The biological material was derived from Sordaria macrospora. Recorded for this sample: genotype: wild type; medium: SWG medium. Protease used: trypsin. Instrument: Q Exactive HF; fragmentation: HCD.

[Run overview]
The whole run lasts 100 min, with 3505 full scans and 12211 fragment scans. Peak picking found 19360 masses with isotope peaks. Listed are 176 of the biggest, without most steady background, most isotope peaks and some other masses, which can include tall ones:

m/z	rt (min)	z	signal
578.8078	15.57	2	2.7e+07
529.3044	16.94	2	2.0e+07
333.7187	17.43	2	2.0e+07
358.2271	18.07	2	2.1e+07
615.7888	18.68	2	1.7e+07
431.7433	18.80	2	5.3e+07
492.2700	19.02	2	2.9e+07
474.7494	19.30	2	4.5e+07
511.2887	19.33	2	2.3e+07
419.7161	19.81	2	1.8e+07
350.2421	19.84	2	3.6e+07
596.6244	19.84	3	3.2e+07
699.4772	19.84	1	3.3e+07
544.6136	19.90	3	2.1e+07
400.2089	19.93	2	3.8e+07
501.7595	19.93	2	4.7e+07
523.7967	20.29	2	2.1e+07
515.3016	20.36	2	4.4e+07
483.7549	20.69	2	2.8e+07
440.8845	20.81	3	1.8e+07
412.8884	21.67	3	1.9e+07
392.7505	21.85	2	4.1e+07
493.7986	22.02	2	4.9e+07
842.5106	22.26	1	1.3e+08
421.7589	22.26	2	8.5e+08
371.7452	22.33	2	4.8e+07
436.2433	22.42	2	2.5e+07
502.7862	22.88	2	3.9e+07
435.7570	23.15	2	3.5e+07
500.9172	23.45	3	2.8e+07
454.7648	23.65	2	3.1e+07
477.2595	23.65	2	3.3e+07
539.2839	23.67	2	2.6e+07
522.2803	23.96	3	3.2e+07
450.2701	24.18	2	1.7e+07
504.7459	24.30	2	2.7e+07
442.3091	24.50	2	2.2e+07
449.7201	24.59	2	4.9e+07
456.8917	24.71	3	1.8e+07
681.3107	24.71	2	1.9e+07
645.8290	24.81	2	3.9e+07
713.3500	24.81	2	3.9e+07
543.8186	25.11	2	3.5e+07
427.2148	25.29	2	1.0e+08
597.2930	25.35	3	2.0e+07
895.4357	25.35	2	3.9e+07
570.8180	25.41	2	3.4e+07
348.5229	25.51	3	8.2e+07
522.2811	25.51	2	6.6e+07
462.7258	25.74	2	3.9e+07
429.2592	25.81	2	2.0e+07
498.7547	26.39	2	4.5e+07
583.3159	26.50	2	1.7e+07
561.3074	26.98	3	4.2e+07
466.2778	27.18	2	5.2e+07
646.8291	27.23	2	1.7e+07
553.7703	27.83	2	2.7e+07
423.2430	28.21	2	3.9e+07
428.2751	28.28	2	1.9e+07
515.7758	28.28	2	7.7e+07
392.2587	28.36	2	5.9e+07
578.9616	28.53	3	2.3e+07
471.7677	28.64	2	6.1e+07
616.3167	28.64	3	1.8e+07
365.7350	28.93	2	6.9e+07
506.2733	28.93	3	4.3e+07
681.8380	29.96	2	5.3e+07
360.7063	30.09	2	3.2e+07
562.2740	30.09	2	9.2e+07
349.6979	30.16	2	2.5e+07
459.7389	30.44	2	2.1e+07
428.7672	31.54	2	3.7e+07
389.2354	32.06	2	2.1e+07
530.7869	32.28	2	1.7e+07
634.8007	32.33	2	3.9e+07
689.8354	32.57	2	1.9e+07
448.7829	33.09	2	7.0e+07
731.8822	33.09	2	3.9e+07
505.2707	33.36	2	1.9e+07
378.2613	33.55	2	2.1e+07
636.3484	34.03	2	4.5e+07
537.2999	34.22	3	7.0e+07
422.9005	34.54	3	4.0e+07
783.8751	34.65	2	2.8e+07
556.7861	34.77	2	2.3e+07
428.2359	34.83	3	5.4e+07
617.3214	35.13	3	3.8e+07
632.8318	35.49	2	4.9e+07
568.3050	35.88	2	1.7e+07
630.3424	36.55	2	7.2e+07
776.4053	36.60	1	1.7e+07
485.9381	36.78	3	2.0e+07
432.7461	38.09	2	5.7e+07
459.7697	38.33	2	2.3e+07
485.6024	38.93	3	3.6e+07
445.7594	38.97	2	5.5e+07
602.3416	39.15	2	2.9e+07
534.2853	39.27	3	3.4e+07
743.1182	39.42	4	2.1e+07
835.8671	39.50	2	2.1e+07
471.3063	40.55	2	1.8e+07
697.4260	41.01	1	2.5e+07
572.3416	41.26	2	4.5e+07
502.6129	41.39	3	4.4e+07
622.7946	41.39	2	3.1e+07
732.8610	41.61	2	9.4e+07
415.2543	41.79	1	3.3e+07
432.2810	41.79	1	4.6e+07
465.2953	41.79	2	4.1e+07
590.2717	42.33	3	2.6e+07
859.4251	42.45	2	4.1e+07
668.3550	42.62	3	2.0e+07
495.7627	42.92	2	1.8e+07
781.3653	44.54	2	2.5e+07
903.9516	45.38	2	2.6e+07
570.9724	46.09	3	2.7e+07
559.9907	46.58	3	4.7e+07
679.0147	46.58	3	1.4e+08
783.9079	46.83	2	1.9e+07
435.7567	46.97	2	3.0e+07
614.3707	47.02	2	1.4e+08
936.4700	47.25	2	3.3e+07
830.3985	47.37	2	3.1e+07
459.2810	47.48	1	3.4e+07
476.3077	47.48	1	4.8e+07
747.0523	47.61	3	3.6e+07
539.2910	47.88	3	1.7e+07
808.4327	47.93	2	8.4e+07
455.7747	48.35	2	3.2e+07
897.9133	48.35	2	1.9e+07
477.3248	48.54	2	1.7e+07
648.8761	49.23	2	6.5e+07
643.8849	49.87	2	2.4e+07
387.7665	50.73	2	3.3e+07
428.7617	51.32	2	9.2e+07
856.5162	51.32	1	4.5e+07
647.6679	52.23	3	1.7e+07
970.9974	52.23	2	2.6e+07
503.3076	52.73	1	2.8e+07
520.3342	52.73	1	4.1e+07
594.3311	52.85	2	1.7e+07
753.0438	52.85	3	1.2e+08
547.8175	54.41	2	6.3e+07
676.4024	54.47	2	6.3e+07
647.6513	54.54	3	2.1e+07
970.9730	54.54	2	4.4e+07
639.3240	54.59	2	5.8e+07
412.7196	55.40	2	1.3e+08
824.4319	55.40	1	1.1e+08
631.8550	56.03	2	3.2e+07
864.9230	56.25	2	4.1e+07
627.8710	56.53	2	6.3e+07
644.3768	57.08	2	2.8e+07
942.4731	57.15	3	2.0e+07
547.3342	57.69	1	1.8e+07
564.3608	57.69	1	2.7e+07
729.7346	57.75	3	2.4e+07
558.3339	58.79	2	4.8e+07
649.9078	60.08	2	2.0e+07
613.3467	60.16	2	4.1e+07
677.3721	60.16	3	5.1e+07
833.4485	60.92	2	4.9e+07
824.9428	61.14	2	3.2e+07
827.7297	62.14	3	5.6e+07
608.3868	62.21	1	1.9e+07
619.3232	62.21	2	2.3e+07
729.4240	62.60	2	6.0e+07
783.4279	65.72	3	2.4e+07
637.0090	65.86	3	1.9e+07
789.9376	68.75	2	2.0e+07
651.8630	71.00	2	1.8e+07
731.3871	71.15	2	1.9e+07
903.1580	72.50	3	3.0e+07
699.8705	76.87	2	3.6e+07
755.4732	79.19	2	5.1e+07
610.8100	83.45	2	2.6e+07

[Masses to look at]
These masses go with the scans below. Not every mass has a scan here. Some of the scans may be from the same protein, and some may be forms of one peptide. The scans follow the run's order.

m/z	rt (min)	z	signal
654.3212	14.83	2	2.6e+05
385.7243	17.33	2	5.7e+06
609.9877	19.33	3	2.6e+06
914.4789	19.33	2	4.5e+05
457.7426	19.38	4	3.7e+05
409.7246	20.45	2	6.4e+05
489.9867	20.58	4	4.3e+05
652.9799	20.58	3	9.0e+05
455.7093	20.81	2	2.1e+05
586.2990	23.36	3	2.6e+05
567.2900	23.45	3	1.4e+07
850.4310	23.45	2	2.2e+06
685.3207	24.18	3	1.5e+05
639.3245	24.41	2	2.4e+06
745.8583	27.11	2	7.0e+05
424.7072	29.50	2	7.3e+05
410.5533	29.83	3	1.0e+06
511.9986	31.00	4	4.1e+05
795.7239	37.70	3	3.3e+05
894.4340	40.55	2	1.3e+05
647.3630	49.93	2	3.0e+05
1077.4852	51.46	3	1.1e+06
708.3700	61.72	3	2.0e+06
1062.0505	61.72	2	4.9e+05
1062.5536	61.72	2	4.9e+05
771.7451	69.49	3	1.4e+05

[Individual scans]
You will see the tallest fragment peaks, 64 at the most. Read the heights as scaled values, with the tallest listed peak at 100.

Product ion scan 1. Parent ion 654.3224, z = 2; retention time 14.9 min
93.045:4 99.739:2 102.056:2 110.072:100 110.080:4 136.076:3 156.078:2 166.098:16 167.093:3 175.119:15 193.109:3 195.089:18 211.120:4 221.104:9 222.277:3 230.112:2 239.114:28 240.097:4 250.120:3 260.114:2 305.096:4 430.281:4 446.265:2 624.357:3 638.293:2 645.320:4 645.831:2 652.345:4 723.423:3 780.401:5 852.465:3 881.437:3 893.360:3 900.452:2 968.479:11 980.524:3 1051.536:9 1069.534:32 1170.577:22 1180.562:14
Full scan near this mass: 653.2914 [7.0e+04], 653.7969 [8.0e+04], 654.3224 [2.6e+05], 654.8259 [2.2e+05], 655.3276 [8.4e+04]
Annotated peaks:
175.119: y1
652.345: y5
780.401: y6
881.437: y7
968.479: y8
1069.534: y9
1170.577: y10
239.114: b2
1051.536: y9-H2O
221.104: b2-H2O
638.293: b6-H2O
211.120: a2
645.320: precursor-H2O 2+
230.112: int TQ
110.072: H immonium
136.076: Y immonium
Peptide: HTTSTQYSNLR - 99%
Source protein: DUF1264-domain-containing protein (SMACR_07746, A0A8S8ZQW5)

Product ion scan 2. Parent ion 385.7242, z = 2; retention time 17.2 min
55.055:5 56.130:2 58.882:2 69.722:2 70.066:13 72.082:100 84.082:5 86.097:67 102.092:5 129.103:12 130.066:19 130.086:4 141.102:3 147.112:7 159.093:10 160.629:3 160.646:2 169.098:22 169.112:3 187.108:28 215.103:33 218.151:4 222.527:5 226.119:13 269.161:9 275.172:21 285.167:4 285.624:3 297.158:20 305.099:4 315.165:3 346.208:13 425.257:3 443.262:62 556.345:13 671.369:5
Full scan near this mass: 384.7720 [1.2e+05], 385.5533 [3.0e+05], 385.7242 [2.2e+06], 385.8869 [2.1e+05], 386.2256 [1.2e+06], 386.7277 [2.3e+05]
Annotated peaks:
147.112: y1
218.151: y2
275.172: y3
346.208: y4
443.262: y5
556.345: y6
671.369: y7
215.103: b2
129.103: y1-H2O
130.086: y1-NH3
187.108: a2
141.102: int PA-CO
169.098: int PA
226.119: int PAG
297.158: int PAGA
70.066: P immonium
72.082: V immonium
84.082: K-NH3 immonium
86.097: L/I immonium
Peptide: VDLPAGAK - 99%
Source protein: Uncharacterized protein (SMACR_09109, A0A8S8ZIB2)

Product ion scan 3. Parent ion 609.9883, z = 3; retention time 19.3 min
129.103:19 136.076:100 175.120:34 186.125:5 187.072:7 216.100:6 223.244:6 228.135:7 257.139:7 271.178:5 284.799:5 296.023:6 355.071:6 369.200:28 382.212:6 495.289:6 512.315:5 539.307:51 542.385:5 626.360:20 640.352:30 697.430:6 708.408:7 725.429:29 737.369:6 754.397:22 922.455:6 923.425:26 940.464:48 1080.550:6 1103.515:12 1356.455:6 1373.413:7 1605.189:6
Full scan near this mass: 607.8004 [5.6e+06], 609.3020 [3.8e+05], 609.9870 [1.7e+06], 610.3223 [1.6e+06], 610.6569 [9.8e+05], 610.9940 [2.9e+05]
Annotated peaks:
175.120: y1
369.200: y3
539.307: y5
640.352: y6
754.397: y7
940.464: y9
1103.515: y10
271.178: b3
512.315: b5
626.360: b6
725.429: b7
737.369: y7-NH3
922.455: y9-H2O
923.425: y9-NH3
382.212: b4-NH3
495.289: b5-NH3
708.408: b7-NH3
187.072: int GE
216.100: int NT
228.135: int LN
136.076: Y immonium
Peptide: KAAQLNVYGENTGLGHR - 99%
Source protein: Uncharacterized protein (SMACR_09109, A0A8S8ZIB2)

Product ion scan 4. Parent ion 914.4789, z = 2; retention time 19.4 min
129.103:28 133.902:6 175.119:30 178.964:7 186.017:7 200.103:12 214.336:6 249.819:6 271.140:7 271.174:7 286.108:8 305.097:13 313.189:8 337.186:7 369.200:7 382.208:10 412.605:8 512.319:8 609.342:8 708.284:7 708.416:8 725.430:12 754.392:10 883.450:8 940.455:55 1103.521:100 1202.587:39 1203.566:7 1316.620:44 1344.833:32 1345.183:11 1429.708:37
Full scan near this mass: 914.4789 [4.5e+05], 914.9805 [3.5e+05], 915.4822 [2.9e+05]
The same neutral mass as scan 3, at another charge and at about the same time. Recurring here: scan 3's b3, b5, b7, y1, y3, y7, y9 and y10.
Annotated peaks:
175.119: y1
369.200: y3
754.392: y7
883.450: y8
940.455: y9
1103.521: y10
1202.587: y11
1316.620: y12
1429.708: y13
271.174: b3
512.319: b5
725.430: b7
382.208: b4-NH3
609.342: b6-NH3
708.416: b7-NH3
200.103: int AQ
271.140: int AAQ
Peptide: KAAQLNVYGENTGLGHR - 99%
Source protein: Uncharacterized protein (SMACR_09109, A0A8S8ZIB2)

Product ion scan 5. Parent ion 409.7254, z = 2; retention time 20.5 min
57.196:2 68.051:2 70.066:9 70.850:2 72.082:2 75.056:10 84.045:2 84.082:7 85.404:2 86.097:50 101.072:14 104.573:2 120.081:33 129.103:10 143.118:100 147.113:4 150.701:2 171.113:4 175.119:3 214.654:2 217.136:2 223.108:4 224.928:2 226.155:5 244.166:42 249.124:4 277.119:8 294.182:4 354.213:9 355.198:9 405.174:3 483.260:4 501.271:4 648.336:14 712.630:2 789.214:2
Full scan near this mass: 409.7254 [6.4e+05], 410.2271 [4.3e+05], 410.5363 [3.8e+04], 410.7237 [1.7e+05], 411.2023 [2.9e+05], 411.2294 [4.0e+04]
Annotated peaks:
147.113: y1
244.166: y2
501.271: y4
648.336: y5
171.113: b2
129.103: y1-H2O
226.155: y2-H2O
354.213: y3-H2O
355.198: y3-NH3
483.260: y4-H2O
143.118: a2
249.124: int FE-CO
277.119: int FE
70.066: P immonium
84.045: E-H2O immonium
84.082: K-NH3 immonium
86.097: L/I immonium
101.072: Q immonium
120.081: F immonium
Peptide: GIFEQPK - 90%
Source protein: Histone H1 (SMACR_05926, A0A8S8ZTV5)

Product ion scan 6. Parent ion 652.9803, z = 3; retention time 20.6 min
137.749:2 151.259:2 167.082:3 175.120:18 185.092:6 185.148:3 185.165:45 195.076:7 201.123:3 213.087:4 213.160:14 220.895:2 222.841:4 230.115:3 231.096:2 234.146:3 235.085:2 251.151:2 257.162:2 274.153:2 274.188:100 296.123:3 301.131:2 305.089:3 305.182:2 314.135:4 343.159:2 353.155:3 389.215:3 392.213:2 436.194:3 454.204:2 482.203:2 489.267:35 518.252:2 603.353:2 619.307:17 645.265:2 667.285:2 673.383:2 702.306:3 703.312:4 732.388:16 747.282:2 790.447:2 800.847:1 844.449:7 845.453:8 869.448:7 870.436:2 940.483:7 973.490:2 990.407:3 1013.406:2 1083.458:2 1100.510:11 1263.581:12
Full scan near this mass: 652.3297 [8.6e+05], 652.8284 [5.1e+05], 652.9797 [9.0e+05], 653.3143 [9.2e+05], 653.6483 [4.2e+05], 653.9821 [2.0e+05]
Annotated peaks:
175.120: y1
274.188: y2
389.215: y3
518.252: y4
619.307: y5
732.388: y6
869.448: y7
940.483: y8
1100.510: y9
1263.581: y10
213.160: b2
257.162: y2-NH3
185.165: a2
213.087: int ET-H2O
231.096: int ET
251.151: int HL
301.131: int HY
353.155: int TNH
482.203: int ETNH
Peptide: IVETNHYC(cam)AHLTEDVR - 99%
Source protein: DUF1264-domain-containing protein (SMACR_07746, A0A8S8ZQW5)

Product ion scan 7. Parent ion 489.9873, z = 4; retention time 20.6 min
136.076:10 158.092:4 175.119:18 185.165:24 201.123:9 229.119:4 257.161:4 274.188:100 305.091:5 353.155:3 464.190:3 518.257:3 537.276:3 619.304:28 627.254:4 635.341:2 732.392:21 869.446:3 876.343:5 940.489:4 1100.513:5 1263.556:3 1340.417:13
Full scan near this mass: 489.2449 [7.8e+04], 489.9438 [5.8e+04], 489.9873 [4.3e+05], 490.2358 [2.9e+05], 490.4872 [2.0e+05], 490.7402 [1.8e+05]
The same neutral mass as scan 6, at another charge and at about the same time. Shared peaks include that scan's y1, y2, y4, y5, y6, y7, y8 and y9.
Annotated peaks:
175.119: y1
274.188: y2
518.257: y4
619.304: y5
732.392: y6
869.446: y7
940.489: y8
1100.513: y9
158.092: y1-NH3
257.161: y2-NH3
185.165: a2
201.123: int VE-CO
229.119: int VE
353.155: int TNH
136.076: Y immonium
Peptide: IVETNHYC(cam)AHLTEDVR - 99%
Source protein: DUF1264-domain-containing protein (SMACR_07746, A0A8S8ZQW5)

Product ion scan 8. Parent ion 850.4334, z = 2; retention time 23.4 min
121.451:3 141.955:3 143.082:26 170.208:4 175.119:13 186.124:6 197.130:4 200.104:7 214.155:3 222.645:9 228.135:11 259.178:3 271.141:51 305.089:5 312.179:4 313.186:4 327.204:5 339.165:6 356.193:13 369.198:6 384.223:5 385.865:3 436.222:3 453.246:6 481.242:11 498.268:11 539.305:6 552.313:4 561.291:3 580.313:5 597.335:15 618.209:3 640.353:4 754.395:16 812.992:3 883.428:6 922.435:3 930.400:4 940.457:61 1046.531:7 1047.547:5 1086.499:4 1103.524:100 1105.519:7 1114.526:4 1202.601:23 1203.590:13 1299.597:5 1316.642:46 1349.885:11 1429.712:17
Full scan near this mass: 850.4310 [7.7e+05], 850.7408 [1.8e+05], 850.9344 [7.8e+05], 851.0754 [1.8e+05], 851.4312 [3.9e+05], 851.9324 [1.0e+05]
Relative to scan 3, this peptide measures about 128.09 Da lighter. Shared peaks include scan 3's y1, y3, y5, y6, y7, y9 and y10. Shifted by that mass: scan 3's b3 to 143.082 (b2 here), b5 to 384.223 (b4 here), b6 to 498.268 (b5 here), b7 to 597.335 (b6 here).
Annotated peaks:
175.119: y1
312.179: y2
369.198: y3
539.305: y5
640.353: y6
754.395: y7
883.428: y8
940.457: y9
1103.524: y10
1202.601: y11
1316.642: y12
1429.712: y13
143.082: b2
271.141: b3
384.223: b4
498.268: b5
597.335: b6
1086.499: y10-NH3
1299.597: y12-NH3
481.242: b5-NH3
580.313: b6-NH3
200.104: int AQ
228.135: int LN
313.186: int AQL
327.204: int LNV
356.193: int QLN
Peptide: AAQLNVYGENTGLGHR - 99%
Source protein: Uncharacterized protein (SMACR_09109, A0A8S8ZIB2)

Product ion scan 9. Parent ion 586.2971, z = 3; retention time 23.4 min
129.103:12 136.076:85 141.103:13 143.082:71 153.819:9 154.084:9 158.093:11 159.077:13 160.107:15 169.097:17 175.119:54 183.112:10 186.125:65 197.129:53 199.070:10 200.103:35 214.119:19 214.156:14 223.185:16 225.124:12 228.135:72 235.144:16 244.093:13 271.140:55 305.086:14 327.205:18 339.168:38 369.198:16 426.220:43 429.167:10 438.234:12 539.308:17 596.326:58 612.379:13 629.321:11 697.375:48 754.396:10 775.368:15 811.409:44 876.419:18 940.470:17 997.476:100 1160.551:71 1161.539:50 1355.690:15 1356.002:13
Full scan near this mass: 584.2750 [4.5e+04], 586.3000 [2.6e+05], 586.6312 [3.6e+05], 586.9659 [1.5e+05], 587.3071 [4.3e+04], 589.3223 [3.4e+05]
Relative to scan 8, this peptide measures about 57.02 Da heavier. The peaks in common include that scan's b2, b3 and y1. Moved by the same mass: that scan's y2 to 369.198, y3 to 426.220, y5 to 596.326, y6 to 697.375, y7 to 811.409.
Annotated peaks:
175.119: y1
369.198: y2
426.220: y3
539.308: y4
596.326: y5
697.375: y6
811.409: y7
940.470: y8
997.476: y9
1160.551: y10
143.082: b2
271.140: b3
1161.539: b11
158.093: y1-NH3
159.077: int TG
186.125: int NV-CO
200.103: int AQ
214.119: int NV
228.135: int LN
244.093: int EN
327.205: int LNV
136.076: Y immonium
Peptide: AAQLNVYGENTGLGH(cam)R - 90%
Source protein: Uncharacterized protein (SMACR_09109, A0A8S8ZIB2)

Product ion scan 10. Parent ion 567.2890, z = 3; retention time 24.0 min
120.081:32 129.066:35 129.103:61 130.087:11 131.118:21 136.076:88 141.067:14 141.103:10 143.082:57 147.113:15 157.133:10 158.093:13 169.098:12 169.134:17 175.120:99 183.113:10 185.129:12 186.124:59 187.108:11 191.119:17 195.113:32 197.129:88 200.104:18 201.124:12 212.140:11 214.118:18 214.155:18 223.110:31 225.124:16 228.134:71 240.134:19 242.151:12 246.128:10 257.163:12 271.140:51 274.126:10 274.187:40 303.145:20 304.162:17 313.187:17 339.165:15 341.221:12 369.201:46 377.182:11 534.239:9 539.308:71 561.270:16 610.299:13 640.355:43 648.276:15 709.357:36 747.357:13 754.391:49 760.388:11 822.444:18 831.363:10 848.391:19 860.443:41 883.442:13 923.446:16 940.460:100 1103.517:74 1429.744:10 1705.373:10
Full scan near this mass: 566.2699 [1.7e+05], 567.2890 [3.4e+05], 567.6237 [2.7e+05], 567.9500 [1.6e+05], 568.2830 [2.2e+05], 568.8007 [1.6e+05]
The same neutral mass as scan 8, in a different charge state. Recurring here: that scan's y1, y3, y5, y6, y7, y8, y9 and y10.
Annotated peaks:
175.120: y1
369.201: y3
539.308: y5
640.355: y6
754.391: y7
883.442: y8
940.460: y9
1103.517: y10
1429.744: y13
143.082: b2
271.140: b3
158.093: y1-NH3
923.446: y9-NH3
186.124: int NV-CO
200.104: int AQ
214.118: int NV
214.155: int QL-CO
228.134: int LN
242.151: int QL
313.187: int AQL
377.182: int NVY
136.076: Y immonium
Peptide: AAQLNVYGENTGLGHR - 99%
Source protein: Uncharacterized protein (SMACR_09109, A0A8S8ZIB2)

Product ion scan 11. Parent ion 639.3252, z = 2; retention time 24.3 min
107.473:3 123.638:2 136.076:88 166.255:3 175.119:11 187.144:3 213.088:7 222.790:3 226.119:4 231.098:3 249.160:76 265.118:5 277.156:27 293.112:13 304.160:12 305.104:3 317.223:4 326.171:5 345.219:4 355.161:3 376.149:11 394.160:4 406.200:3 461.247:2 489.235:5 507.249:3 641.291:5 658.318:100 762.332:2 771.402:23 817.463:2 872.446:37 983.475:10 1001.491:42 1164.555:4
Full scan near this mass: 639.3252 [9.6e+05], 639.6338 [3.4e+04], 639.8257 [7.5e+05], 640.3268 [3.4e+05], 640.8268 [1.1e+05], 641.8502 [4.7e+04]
Annotated peaks:
175.119: y1
304.160: y2
658.318: y5
771.402: y6
872.446: y7
1001.491: y8
1164.555: y9
277.156: b2
406.200: b3
507.249: b4
641.291: y5-NH3
983.475: y8-H2O
489.235: b4-H2O
249.160: a2
213.088: int ET-H2O
226.119: int PQ
231.098: int ET
265.118: int YE-CO
293.112: int YE
355.161: int PQE
376.149: int YET-H2O
394.160: int YET
136.076: Y immonium
Peptide: LYETLPQEER - 99%
Source protein: DUF1264-domain-containing protein (SMACR_07746, A0A8S8ZQW5)

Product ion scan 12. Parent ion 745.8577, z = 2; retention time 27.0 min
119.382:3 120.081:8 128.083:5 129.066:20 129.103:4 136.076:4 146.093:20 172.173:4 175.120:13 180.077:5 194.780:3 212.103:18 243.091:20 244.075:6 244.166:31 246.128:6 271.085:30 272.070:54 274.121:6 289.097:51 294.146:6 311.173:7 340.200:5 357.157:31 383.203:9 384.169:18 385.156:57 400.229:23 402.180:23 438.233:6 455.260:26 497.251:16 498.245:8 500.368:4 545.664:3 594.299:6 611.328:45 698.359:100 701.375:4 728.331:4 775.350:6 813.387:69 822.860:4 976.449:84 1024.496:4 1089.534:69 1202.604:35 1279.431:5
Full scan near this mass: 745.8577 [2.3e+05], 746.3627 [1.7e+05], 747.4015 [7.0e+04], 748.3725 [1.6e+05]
Annotated peaks:
175.120: y1
400.229: y4
611.328: y6
698.359: y7
813.387: y8
976.449: y9
1089.534: y10
289.097: b2
402.180: b3
383.203: y4-NH3
594.299: y6-NH3
271.085: b2-H2O
272.070: b2-NH3
384.169: b3-H2O
385.156: b3-NH3
497.251: b4-H2O
775.350: b6-H2O
129.066: int GA
212.103: int PN
246.128: int C(cam)I-CO
274.121: int C(cam)I
136.076: Y immonium
Peptide: QC(cam)ILYDSPNPGAR - 99%
Source protein: DUF1264-domain-containing protein (SMACR_07746, A0A8S8ZQW5)

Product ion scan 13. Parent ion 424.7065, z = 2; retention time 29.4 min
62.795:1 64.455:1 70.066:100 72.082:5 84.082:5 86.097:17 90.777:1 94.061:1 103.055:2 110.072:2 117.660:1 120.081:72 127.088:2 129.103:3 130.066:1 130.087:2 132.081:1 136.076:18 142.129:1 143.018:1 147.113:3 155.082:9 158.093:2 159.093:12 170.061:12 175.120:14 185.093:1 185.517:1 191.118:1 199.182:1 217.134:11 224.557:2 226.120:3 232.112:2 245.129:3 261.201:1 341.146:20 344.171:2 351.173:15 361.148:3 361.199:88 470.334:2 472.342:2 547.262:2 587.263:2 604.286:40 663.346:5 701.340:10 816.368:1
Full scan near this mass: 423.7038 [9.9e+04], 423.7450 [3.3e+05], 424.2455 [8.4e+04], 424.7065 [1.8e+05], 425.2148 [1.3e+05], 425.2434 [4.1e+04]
Annotated peaks:
175.120: y1
361.199: y2
547.262: y4
604.286: y5
701.340: y6
351.173: y6 2+
245.129: b2
158.093: y1-NH3
344.171: y2-NH3
587.263: y5-NH3
217.134: a2
127.088: int PG-CO
155.082: int PG
226.120: int PGA
341.146: int PGAD
70.066: P immonium
120.081: F immonium
159.093: W immonium
Peptide: FPGADWR - 98%
Source protein: DUF1264-domain-containing protein (SMACR_07746, A0A8S8ZQW5)

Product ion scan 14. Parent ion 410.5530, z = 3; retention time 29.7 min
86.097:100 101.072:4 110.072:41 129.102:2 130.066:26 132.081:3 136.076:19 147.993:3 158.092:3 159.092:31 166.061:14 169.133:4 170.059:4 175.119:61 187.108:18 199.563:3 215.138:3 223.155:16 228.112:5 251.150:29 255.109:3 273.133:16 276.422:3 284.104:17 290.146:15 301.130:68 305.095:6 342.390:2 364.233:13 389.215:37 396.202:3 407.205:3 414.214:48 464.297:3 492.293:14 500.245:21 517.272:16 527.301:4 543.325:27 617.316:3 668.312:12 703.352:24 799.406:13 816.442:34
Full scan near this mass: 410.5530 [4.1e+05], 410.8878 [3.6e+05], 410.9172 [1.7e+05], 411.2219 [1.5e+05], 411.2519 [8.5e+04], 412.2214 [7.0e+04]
Annotated peaks:
175.119: y1
290.146: y2
389.215: y3
517.272: y4
703.352: y5
816.442: y6
414.214: b3
527.301: b4
158.092: y1-NH3
500.245: y4-NH3
799.406: y6-NH3
396.202: b3-H2O
223.155: int HL-CO
251.150: int HL
273.133: int YH-CO
301.130: int YH
86.097: L/I immonium
101.072: Q immonium
110.072: H immonium
136.076: Y immonium
159.092: W immonium
Peptide: IYHLWQVDR - 99%
Source protein: DUF1264-domain-containing protein (SMACR_07746, A0A8S8ZQW5)

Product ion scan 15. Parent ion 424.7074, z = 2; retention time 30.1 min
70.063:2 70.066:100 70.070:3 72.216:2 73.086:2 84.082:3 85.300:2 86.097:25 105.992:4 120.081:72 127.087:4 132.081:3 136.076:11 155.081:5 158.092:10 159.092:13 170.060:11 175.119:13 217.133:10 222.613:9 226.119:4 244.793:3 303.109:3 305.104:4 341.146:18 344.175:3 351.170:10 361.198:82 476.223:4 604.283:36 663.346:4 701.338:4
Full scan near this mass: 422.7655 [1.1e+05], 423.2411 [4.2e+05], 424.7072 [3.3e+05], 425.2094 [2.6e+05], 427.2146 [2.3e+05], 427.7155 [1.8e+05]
Same precursor as scan 13. The peaks in common include that scan's y1, y2, y5, y6 and y6 2+.
Annotated peaks:
175.119: y1
361.198: y2
476.223: y3
604.283: y5
701.338: y6
351.170: y6 2+
158.092: y1-NH3
344.175: y2-NH3
217.133: a2
127.087: int PG-CO
155.081: int PG
226.119: int PGA
341.146: int PGAD
70.066: P immonium
120.081: F immonium
159.092: W immonium
Peptide: FPGADWR - 98%
Source protein: DUF1264-domain-containing protein (SMACR_07746, A0A8S8ZQW5)

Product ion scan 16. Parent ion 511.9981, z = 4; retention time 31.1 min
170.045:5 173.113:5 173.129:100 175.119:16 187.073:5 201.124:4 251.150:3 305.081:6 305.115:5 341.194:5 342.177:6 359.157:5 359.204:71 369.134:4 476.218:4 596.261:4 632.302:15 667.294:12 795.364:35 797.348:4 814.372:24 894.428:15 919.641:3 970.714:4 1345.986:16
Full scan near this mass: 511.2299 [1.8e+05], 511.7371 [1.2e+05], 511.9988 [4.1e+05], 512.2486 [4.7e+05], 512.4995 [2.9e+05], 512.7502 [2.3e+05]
Annotated peaks:
175.119: y1
359.204: y3
632.302: y6
795.364: y7
894.428: y8
201.124: b2
341.194: y3-H2O
342.177: y3-NH3
173.129: a2
251.150: int HL
369.134: int C(cam)AH
Peptide: SIC(cam)AHLNAFHVYASDPSR - 90%
Source protein: DUF1264-domain-containing protein (SMACR_07746, A0A8S8ZQW5)

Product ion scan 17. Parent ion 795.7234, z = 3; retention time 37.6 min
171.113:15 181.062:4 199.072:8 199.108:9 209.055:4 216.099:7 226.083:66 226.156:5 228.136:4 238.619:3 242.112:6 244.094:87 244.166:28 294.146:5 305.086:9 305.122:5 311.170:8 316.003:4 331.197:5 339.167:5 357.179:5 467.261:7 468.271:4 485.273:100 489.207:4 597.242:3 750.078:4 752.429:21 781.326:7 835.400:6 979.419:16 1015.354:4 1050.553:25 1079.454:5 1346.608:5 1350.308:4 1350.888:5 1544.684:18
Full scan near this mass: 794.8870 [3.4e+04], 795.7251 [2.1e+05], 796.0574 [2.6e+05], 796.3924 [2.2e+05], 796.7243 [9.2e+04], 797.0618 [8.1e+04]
Annotated peaks:
244.166: y2
331.197: y3
485.273: y5
752.429: y8
1050.553: y11
244.094: b2
357.179: b3
226.156: y2-H2O
467.261: y5-H2O
226.083: b2-H2O
339.167: b3-H2O
216.099: a2
171.113: int GI
199.108: int PT
228.136: int NI
242.112: int PGS
Peptide: ENIPTPSLAC(cam)HDPSNPGIPGSPK - 90%
Source protein: DUF1264-domain-containing protein (SMACR_07746, A0A8S8ZQW5)

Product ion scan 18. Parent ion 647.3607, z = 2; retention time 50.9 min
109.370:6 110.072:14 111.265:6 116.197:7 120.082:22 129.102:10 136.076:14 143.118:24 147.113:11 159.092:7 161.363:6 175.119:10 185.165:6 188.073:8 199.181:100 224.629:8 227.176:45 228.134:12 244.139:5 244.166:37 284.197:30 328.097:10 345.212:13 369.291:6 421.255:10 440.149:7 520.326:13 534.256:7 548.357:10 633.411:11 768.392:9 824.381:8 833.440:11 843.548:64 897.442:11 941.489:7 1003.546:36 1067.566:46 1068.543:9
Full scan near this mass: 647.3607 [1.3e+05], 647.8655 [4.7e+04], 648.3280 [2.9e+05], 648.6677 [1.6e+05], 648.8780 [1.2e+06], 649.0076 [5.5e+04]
Annotated peaks:
147.113: y1
244.166: y2
345.212: y3
768.392: y6
897.442: y7
227.176: b2
284.197: b3
129.102: y1-H2O
833.440: y7-CH4SO
1003.546: y9-CH4SO
199.181: a2
440.149: int EYM(ox)
136.076: Y immonium
Peptide: ILGIEYM(ox)ITPK - 99%
Source protein: DUF1264-domain-containing protein (SMACR_07746, A0A8S8ZQW5)

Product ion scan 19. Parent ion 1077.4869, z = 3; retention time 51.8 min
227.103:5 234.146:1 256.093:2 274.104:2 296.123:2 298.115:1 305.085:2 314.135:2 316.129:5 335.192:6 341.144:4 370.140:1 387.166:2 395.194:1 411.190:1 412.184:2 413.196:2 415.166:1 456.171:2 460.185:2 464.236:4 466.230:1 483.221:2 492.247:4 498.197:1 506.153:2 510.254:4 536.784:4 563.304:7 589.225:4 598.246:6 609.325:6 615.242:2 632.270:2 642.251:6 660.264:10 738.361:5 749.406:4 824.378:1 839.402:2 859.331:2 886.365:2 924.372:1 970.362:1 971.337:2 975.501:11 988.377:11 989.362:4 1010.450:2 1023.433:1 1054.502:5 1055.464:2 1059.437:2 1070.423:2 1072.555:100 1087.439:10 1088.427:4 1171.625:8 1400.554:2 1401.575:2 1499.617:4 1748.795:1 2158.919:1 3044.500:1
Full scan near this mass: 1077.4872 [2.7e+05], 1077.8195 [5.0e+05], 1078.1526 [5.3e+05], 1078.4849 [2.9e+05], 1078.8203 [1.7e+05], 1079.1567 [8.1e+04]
Annotated peaks:
234.146: y2
335.192: y3
464.236: y4
563.304: y5
749.406: y7
975.501: y9
1072.555: y10
536.784: y10 2+
1171.625: y11
274.104: b3
460.185: b4
589.225: b5
660.264: b6
886.365: b8
2158.919: b20
256.093: b3-H2O
642.251: b6-H2O
632.270: a6
227.103: int PE
296.123: int PES-H2O
314.135: int PES
316.129: int EW
341.144: int PDQ
387.166: int WEA
411.190: int PPES
412.184: int PDQA
483.221: int PDQAA
506.153: int DM(ox)NE
510.254: int PESVP
598.246: int PDQAAD
609.325: int PPESVV
Peptide: GSEWEAPESVPDQAADM(ox)NEVPPESVVETSK - 90%
Source protein: Uncharacterized protein (SMACR_09109, A0A8S8ZIB2)

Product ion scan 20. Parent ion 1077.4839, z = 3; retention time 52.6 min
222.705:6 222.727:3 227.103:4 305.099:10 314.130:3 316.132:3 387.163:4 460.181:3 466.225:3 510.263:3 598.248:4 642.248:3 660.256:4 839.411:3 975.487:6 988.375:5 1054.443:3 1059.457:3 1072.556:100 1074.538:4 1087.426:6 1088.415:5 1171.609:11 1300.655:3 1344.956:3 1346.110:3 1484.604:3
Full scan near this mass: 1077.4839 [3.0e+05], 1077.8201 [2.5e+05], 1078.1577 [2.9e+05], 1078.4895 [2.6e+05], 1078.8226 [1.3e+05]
The same precursor as scan 19. The peaks in common include scan 19's b4, b6, y9, y10 and y11.
Annotated peaks:
975.487: y9
1072.556: y10
1171.609: y11
1300.655: y12
460.181: b4
660.256: b6
642.248: b6-H2O
1054.443: b10-H2O
227.103: int PE
314.130: int PES
387.163: int WEA
Peptide: GSEWEAPESVPDQAADM(ox)NEVPPESVVETSK - 60%
Source protein: Uncharacterized protein (SMACR_09109, A0A8S8ZIB2), if the peptide is right

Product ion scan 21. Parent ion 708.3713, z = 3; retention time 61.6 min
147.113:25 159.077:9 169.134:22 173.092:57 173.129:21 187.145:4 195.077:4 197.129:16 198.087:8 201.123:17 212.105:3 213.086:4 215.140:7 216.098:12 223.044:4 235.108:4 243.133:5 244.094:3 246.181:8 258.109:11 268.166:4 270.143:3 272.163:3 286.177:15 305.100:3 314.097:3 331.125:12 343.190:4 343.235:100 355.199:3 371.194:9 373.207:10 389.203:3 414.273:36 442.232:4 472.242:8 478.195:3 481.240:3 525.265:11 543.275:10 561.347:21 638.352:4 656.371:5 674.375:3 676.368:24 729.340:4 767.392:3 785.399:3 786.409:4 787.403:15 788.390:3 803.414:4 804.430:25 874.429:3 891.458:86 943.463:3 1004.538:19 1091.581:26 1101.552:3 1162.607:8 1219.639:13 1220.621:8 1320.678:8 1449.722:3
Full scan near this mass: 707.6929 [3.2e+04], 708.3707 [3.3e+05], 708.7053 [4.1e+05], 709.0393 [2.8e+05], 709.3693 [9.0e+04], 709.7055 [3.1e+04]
Annotated peaks:
147.113: y1
246.181: y2
343.235: y3
414.273: y4
561.347: y5
676.368: y6
804.430: y7
891.458: y8
1004.538: y9
1091.581: y10
1162.607: y11
1219.639: y12
1320.678: y13
1449.722: y14
173.092: b2
286.177: b3
373.207: b4
674.375: b7
803.414: b8
786.409: y7-H2O
787.403: y7-NH3
874.429: y8-NH3
268.166: b3-H2O
355.199: b4-H2O
442.232: b5-H2O
543.275: b6-H2O
656.371: b7-H2O
785.399: b8-H2O
943.463: b10-H2O
1101.552: b12-H2O
159.077: int TG
169.134: int PV-CO
173.129: int LS-CO
187.145: int TL-CO
197.129: int PV
198.087: int SQ-H2O
201.123: int LS
215.140: int TL
216.098: int SQ
243.133: int LE
244.094: int QD
272.163: int ALS
331.125: int SQD
389.203: int LSST
478.195: int SQDF
Peptide: TALSSTLETGASLSQDFAPVK - 99%
Source protein: DUF1264-domain-containing protein (SMACR_07746, A0A8S8ZQW5)

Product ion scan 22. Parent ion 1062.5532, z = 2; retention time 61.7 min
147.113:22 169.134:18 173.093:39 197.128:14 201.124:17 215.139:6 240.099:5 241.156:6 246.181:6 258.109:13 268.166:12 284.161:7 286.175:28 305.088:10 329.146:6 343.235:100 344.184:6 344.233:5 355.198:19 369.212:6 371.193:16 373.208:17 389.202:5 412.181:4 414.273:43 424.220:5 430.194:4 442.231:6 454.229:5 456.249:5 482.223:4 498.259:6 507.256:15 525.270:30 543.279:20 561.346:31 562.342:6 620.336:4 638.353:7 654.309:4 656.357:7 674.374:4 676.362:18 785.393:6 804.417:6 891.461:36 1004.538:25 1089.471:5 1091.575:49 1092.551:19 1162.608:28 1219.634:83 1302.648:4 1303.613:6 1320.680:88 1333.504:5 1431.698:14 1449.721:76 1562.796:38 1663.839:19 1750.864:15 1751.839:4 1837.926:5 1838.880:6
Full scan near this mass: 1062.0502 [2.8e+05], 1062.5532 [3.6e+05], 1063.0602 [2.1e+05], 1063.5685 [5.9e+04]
Annotated peaks:
147.113: y1
246.181: y2
343.235: y3
414.273: y4
561.346: y5
676.362: y6
804.417: y7
891.461: y8
1004.538: y9
1091.575: y10
1162.608: y11
1219.634: y12
1320.680: y13
1449.721: y14
1562.796: y15
1663.839: y16
1750.864: y17
1837.926: y18
173.093: b2
286.175: b3
373.208: b4
674.374: b7
1302.648: y13-H2O
1431.698: y14-H2O
268.166: b3-H2O
355.198: b4-H2O
442.231: b5-H2O
543.279: b6-H2O
656.357: b7-H2O
785.393: b8-H2O
169.134: int PV-CO
197.128: int PV
201.124: int LS
215.139: int TL
344.184: int TLE
389.202: int LSST
Peptide: TALSSTLETGASLSQDFAPVK picked at isotope +1 - 99%
Source protein: DUF1264-domain-containing protein (SMACR_07746, A0A8S8ZQW5)

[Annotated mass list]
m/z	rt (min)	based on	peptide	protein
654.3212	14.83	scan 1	HTTSTQYSNLR	DUF1264-domain-containing protein (A0A8S8ZQW5)
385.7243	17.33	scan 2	VDLPAGAK	Uncharacterized protein (A0A8S8ZIB2)
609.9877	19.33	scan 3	KAAQLNVYGENTGLGHR	Uncharacterized protein (A0A8S8ZIB2)
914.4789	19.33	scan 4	KAAQLNVYGENTGLGHR	Uncharacterized protein (A0A8S8ZIB2)
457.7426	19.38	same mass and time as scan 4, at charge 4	KAAQLNVYGENTGLGHR	Uncharacterized protein (A0A8S8ZIB2)
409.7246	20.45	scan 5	GIFEQPK	Histone H1 (A0A8S8ZTV5)
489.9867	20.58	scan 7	IVETNHYC(cam)AHLTEDVR	DUF1264-domain-containing protein (A0A8S8ZQW5)
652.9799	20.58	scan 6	IVETNHYC(cam)AHLTEDVR	DUF1264-domain-containing protein (A0A8S8ZQW5)
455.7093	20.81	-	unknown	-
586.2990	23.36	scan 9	AAQLNVYGENTGLGH(cam)R	Uncharacterized protein (A0A8S8ZIB2)
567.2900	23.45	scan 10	AAQLNVYGENTGLGHR	Uncharacterized protein (A0A8S8ZIB2)
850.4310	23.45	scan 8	AAQLNVYGENTGLGHR	Uncharacterized protein (A0A8S8ZIB2)
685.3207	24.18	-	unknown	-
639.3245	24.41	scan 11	LYETLPQEER	DUF1264-domain-containing protein (A0A8S8ZQW5)
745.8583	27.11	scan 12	QC(cam)ILYDSPNPGAR	DUF1264-domain-containing protein (A0A8S8ZQW5)
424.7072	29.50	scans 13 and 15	FPGADWR	DUF1264-domain-containing protein (A0A8S8ZQW5)
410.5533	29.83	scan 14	IYHLWQVDR	DUF1264-domain-containing protein (A0A8S8ZQW5)
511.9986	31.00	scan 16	SIC(cam)AHLNAFHVYASDPSR	DUF1264-domain-containing protein (A0A8S8ZQW5)
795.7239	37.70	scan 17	ENIPTPSLAC(cam)HDPSNPGIPGSPK	DUF1264-domain-containing protein (A0A8S8ZQW5)
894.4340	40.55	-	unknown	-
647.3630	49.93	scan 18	ILGIEYM(ox)ITPK	DUF1264-domain-containing protein (A0A8S8ZQW5)
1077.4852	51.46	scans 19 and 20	GSEWEAPESVPDQAADM(ox)NEVPPESVVETSK	Uncharacterized protein (A0A8S8ZIB2)
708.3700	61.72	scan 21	TALSSTLETGASLSQDFAPVK	DUF1264-domain-containing protein (A0A8S8ZQW5)
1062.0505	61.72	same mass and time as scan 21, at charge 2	TALSSTLETGASLSQDFAPVK	DUF1264-domain-containing protein (A0A8S8ZQW5)
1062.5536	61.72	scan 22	TALSSTLETGASLSQDFAPVK picked at isotope +1	DUF1264-domain-containing protein (A0A8S8ZQW5)
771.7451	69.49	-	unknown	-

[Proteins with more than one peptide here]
- Scans 1, 6, 7, 11, 12, 13, 14, 15, 16, 17, 18, 21 and 22: 10 peptides of DUF1264-domain-containing protein (SMACR_07746, A0A8S8ZQW5). These scans cover residues 11-133, 180-188 and 223-229 of its 259 residues.
- Scans 2, 3, 4, 8, 9, 10 and 19: 4 peptides of Uncharacterized protein (SMACR_09109, A0A8S8ZIB2). These scans cover residues 169-193 and 200-229 of its 232 residues. Scan 20 may belong here too.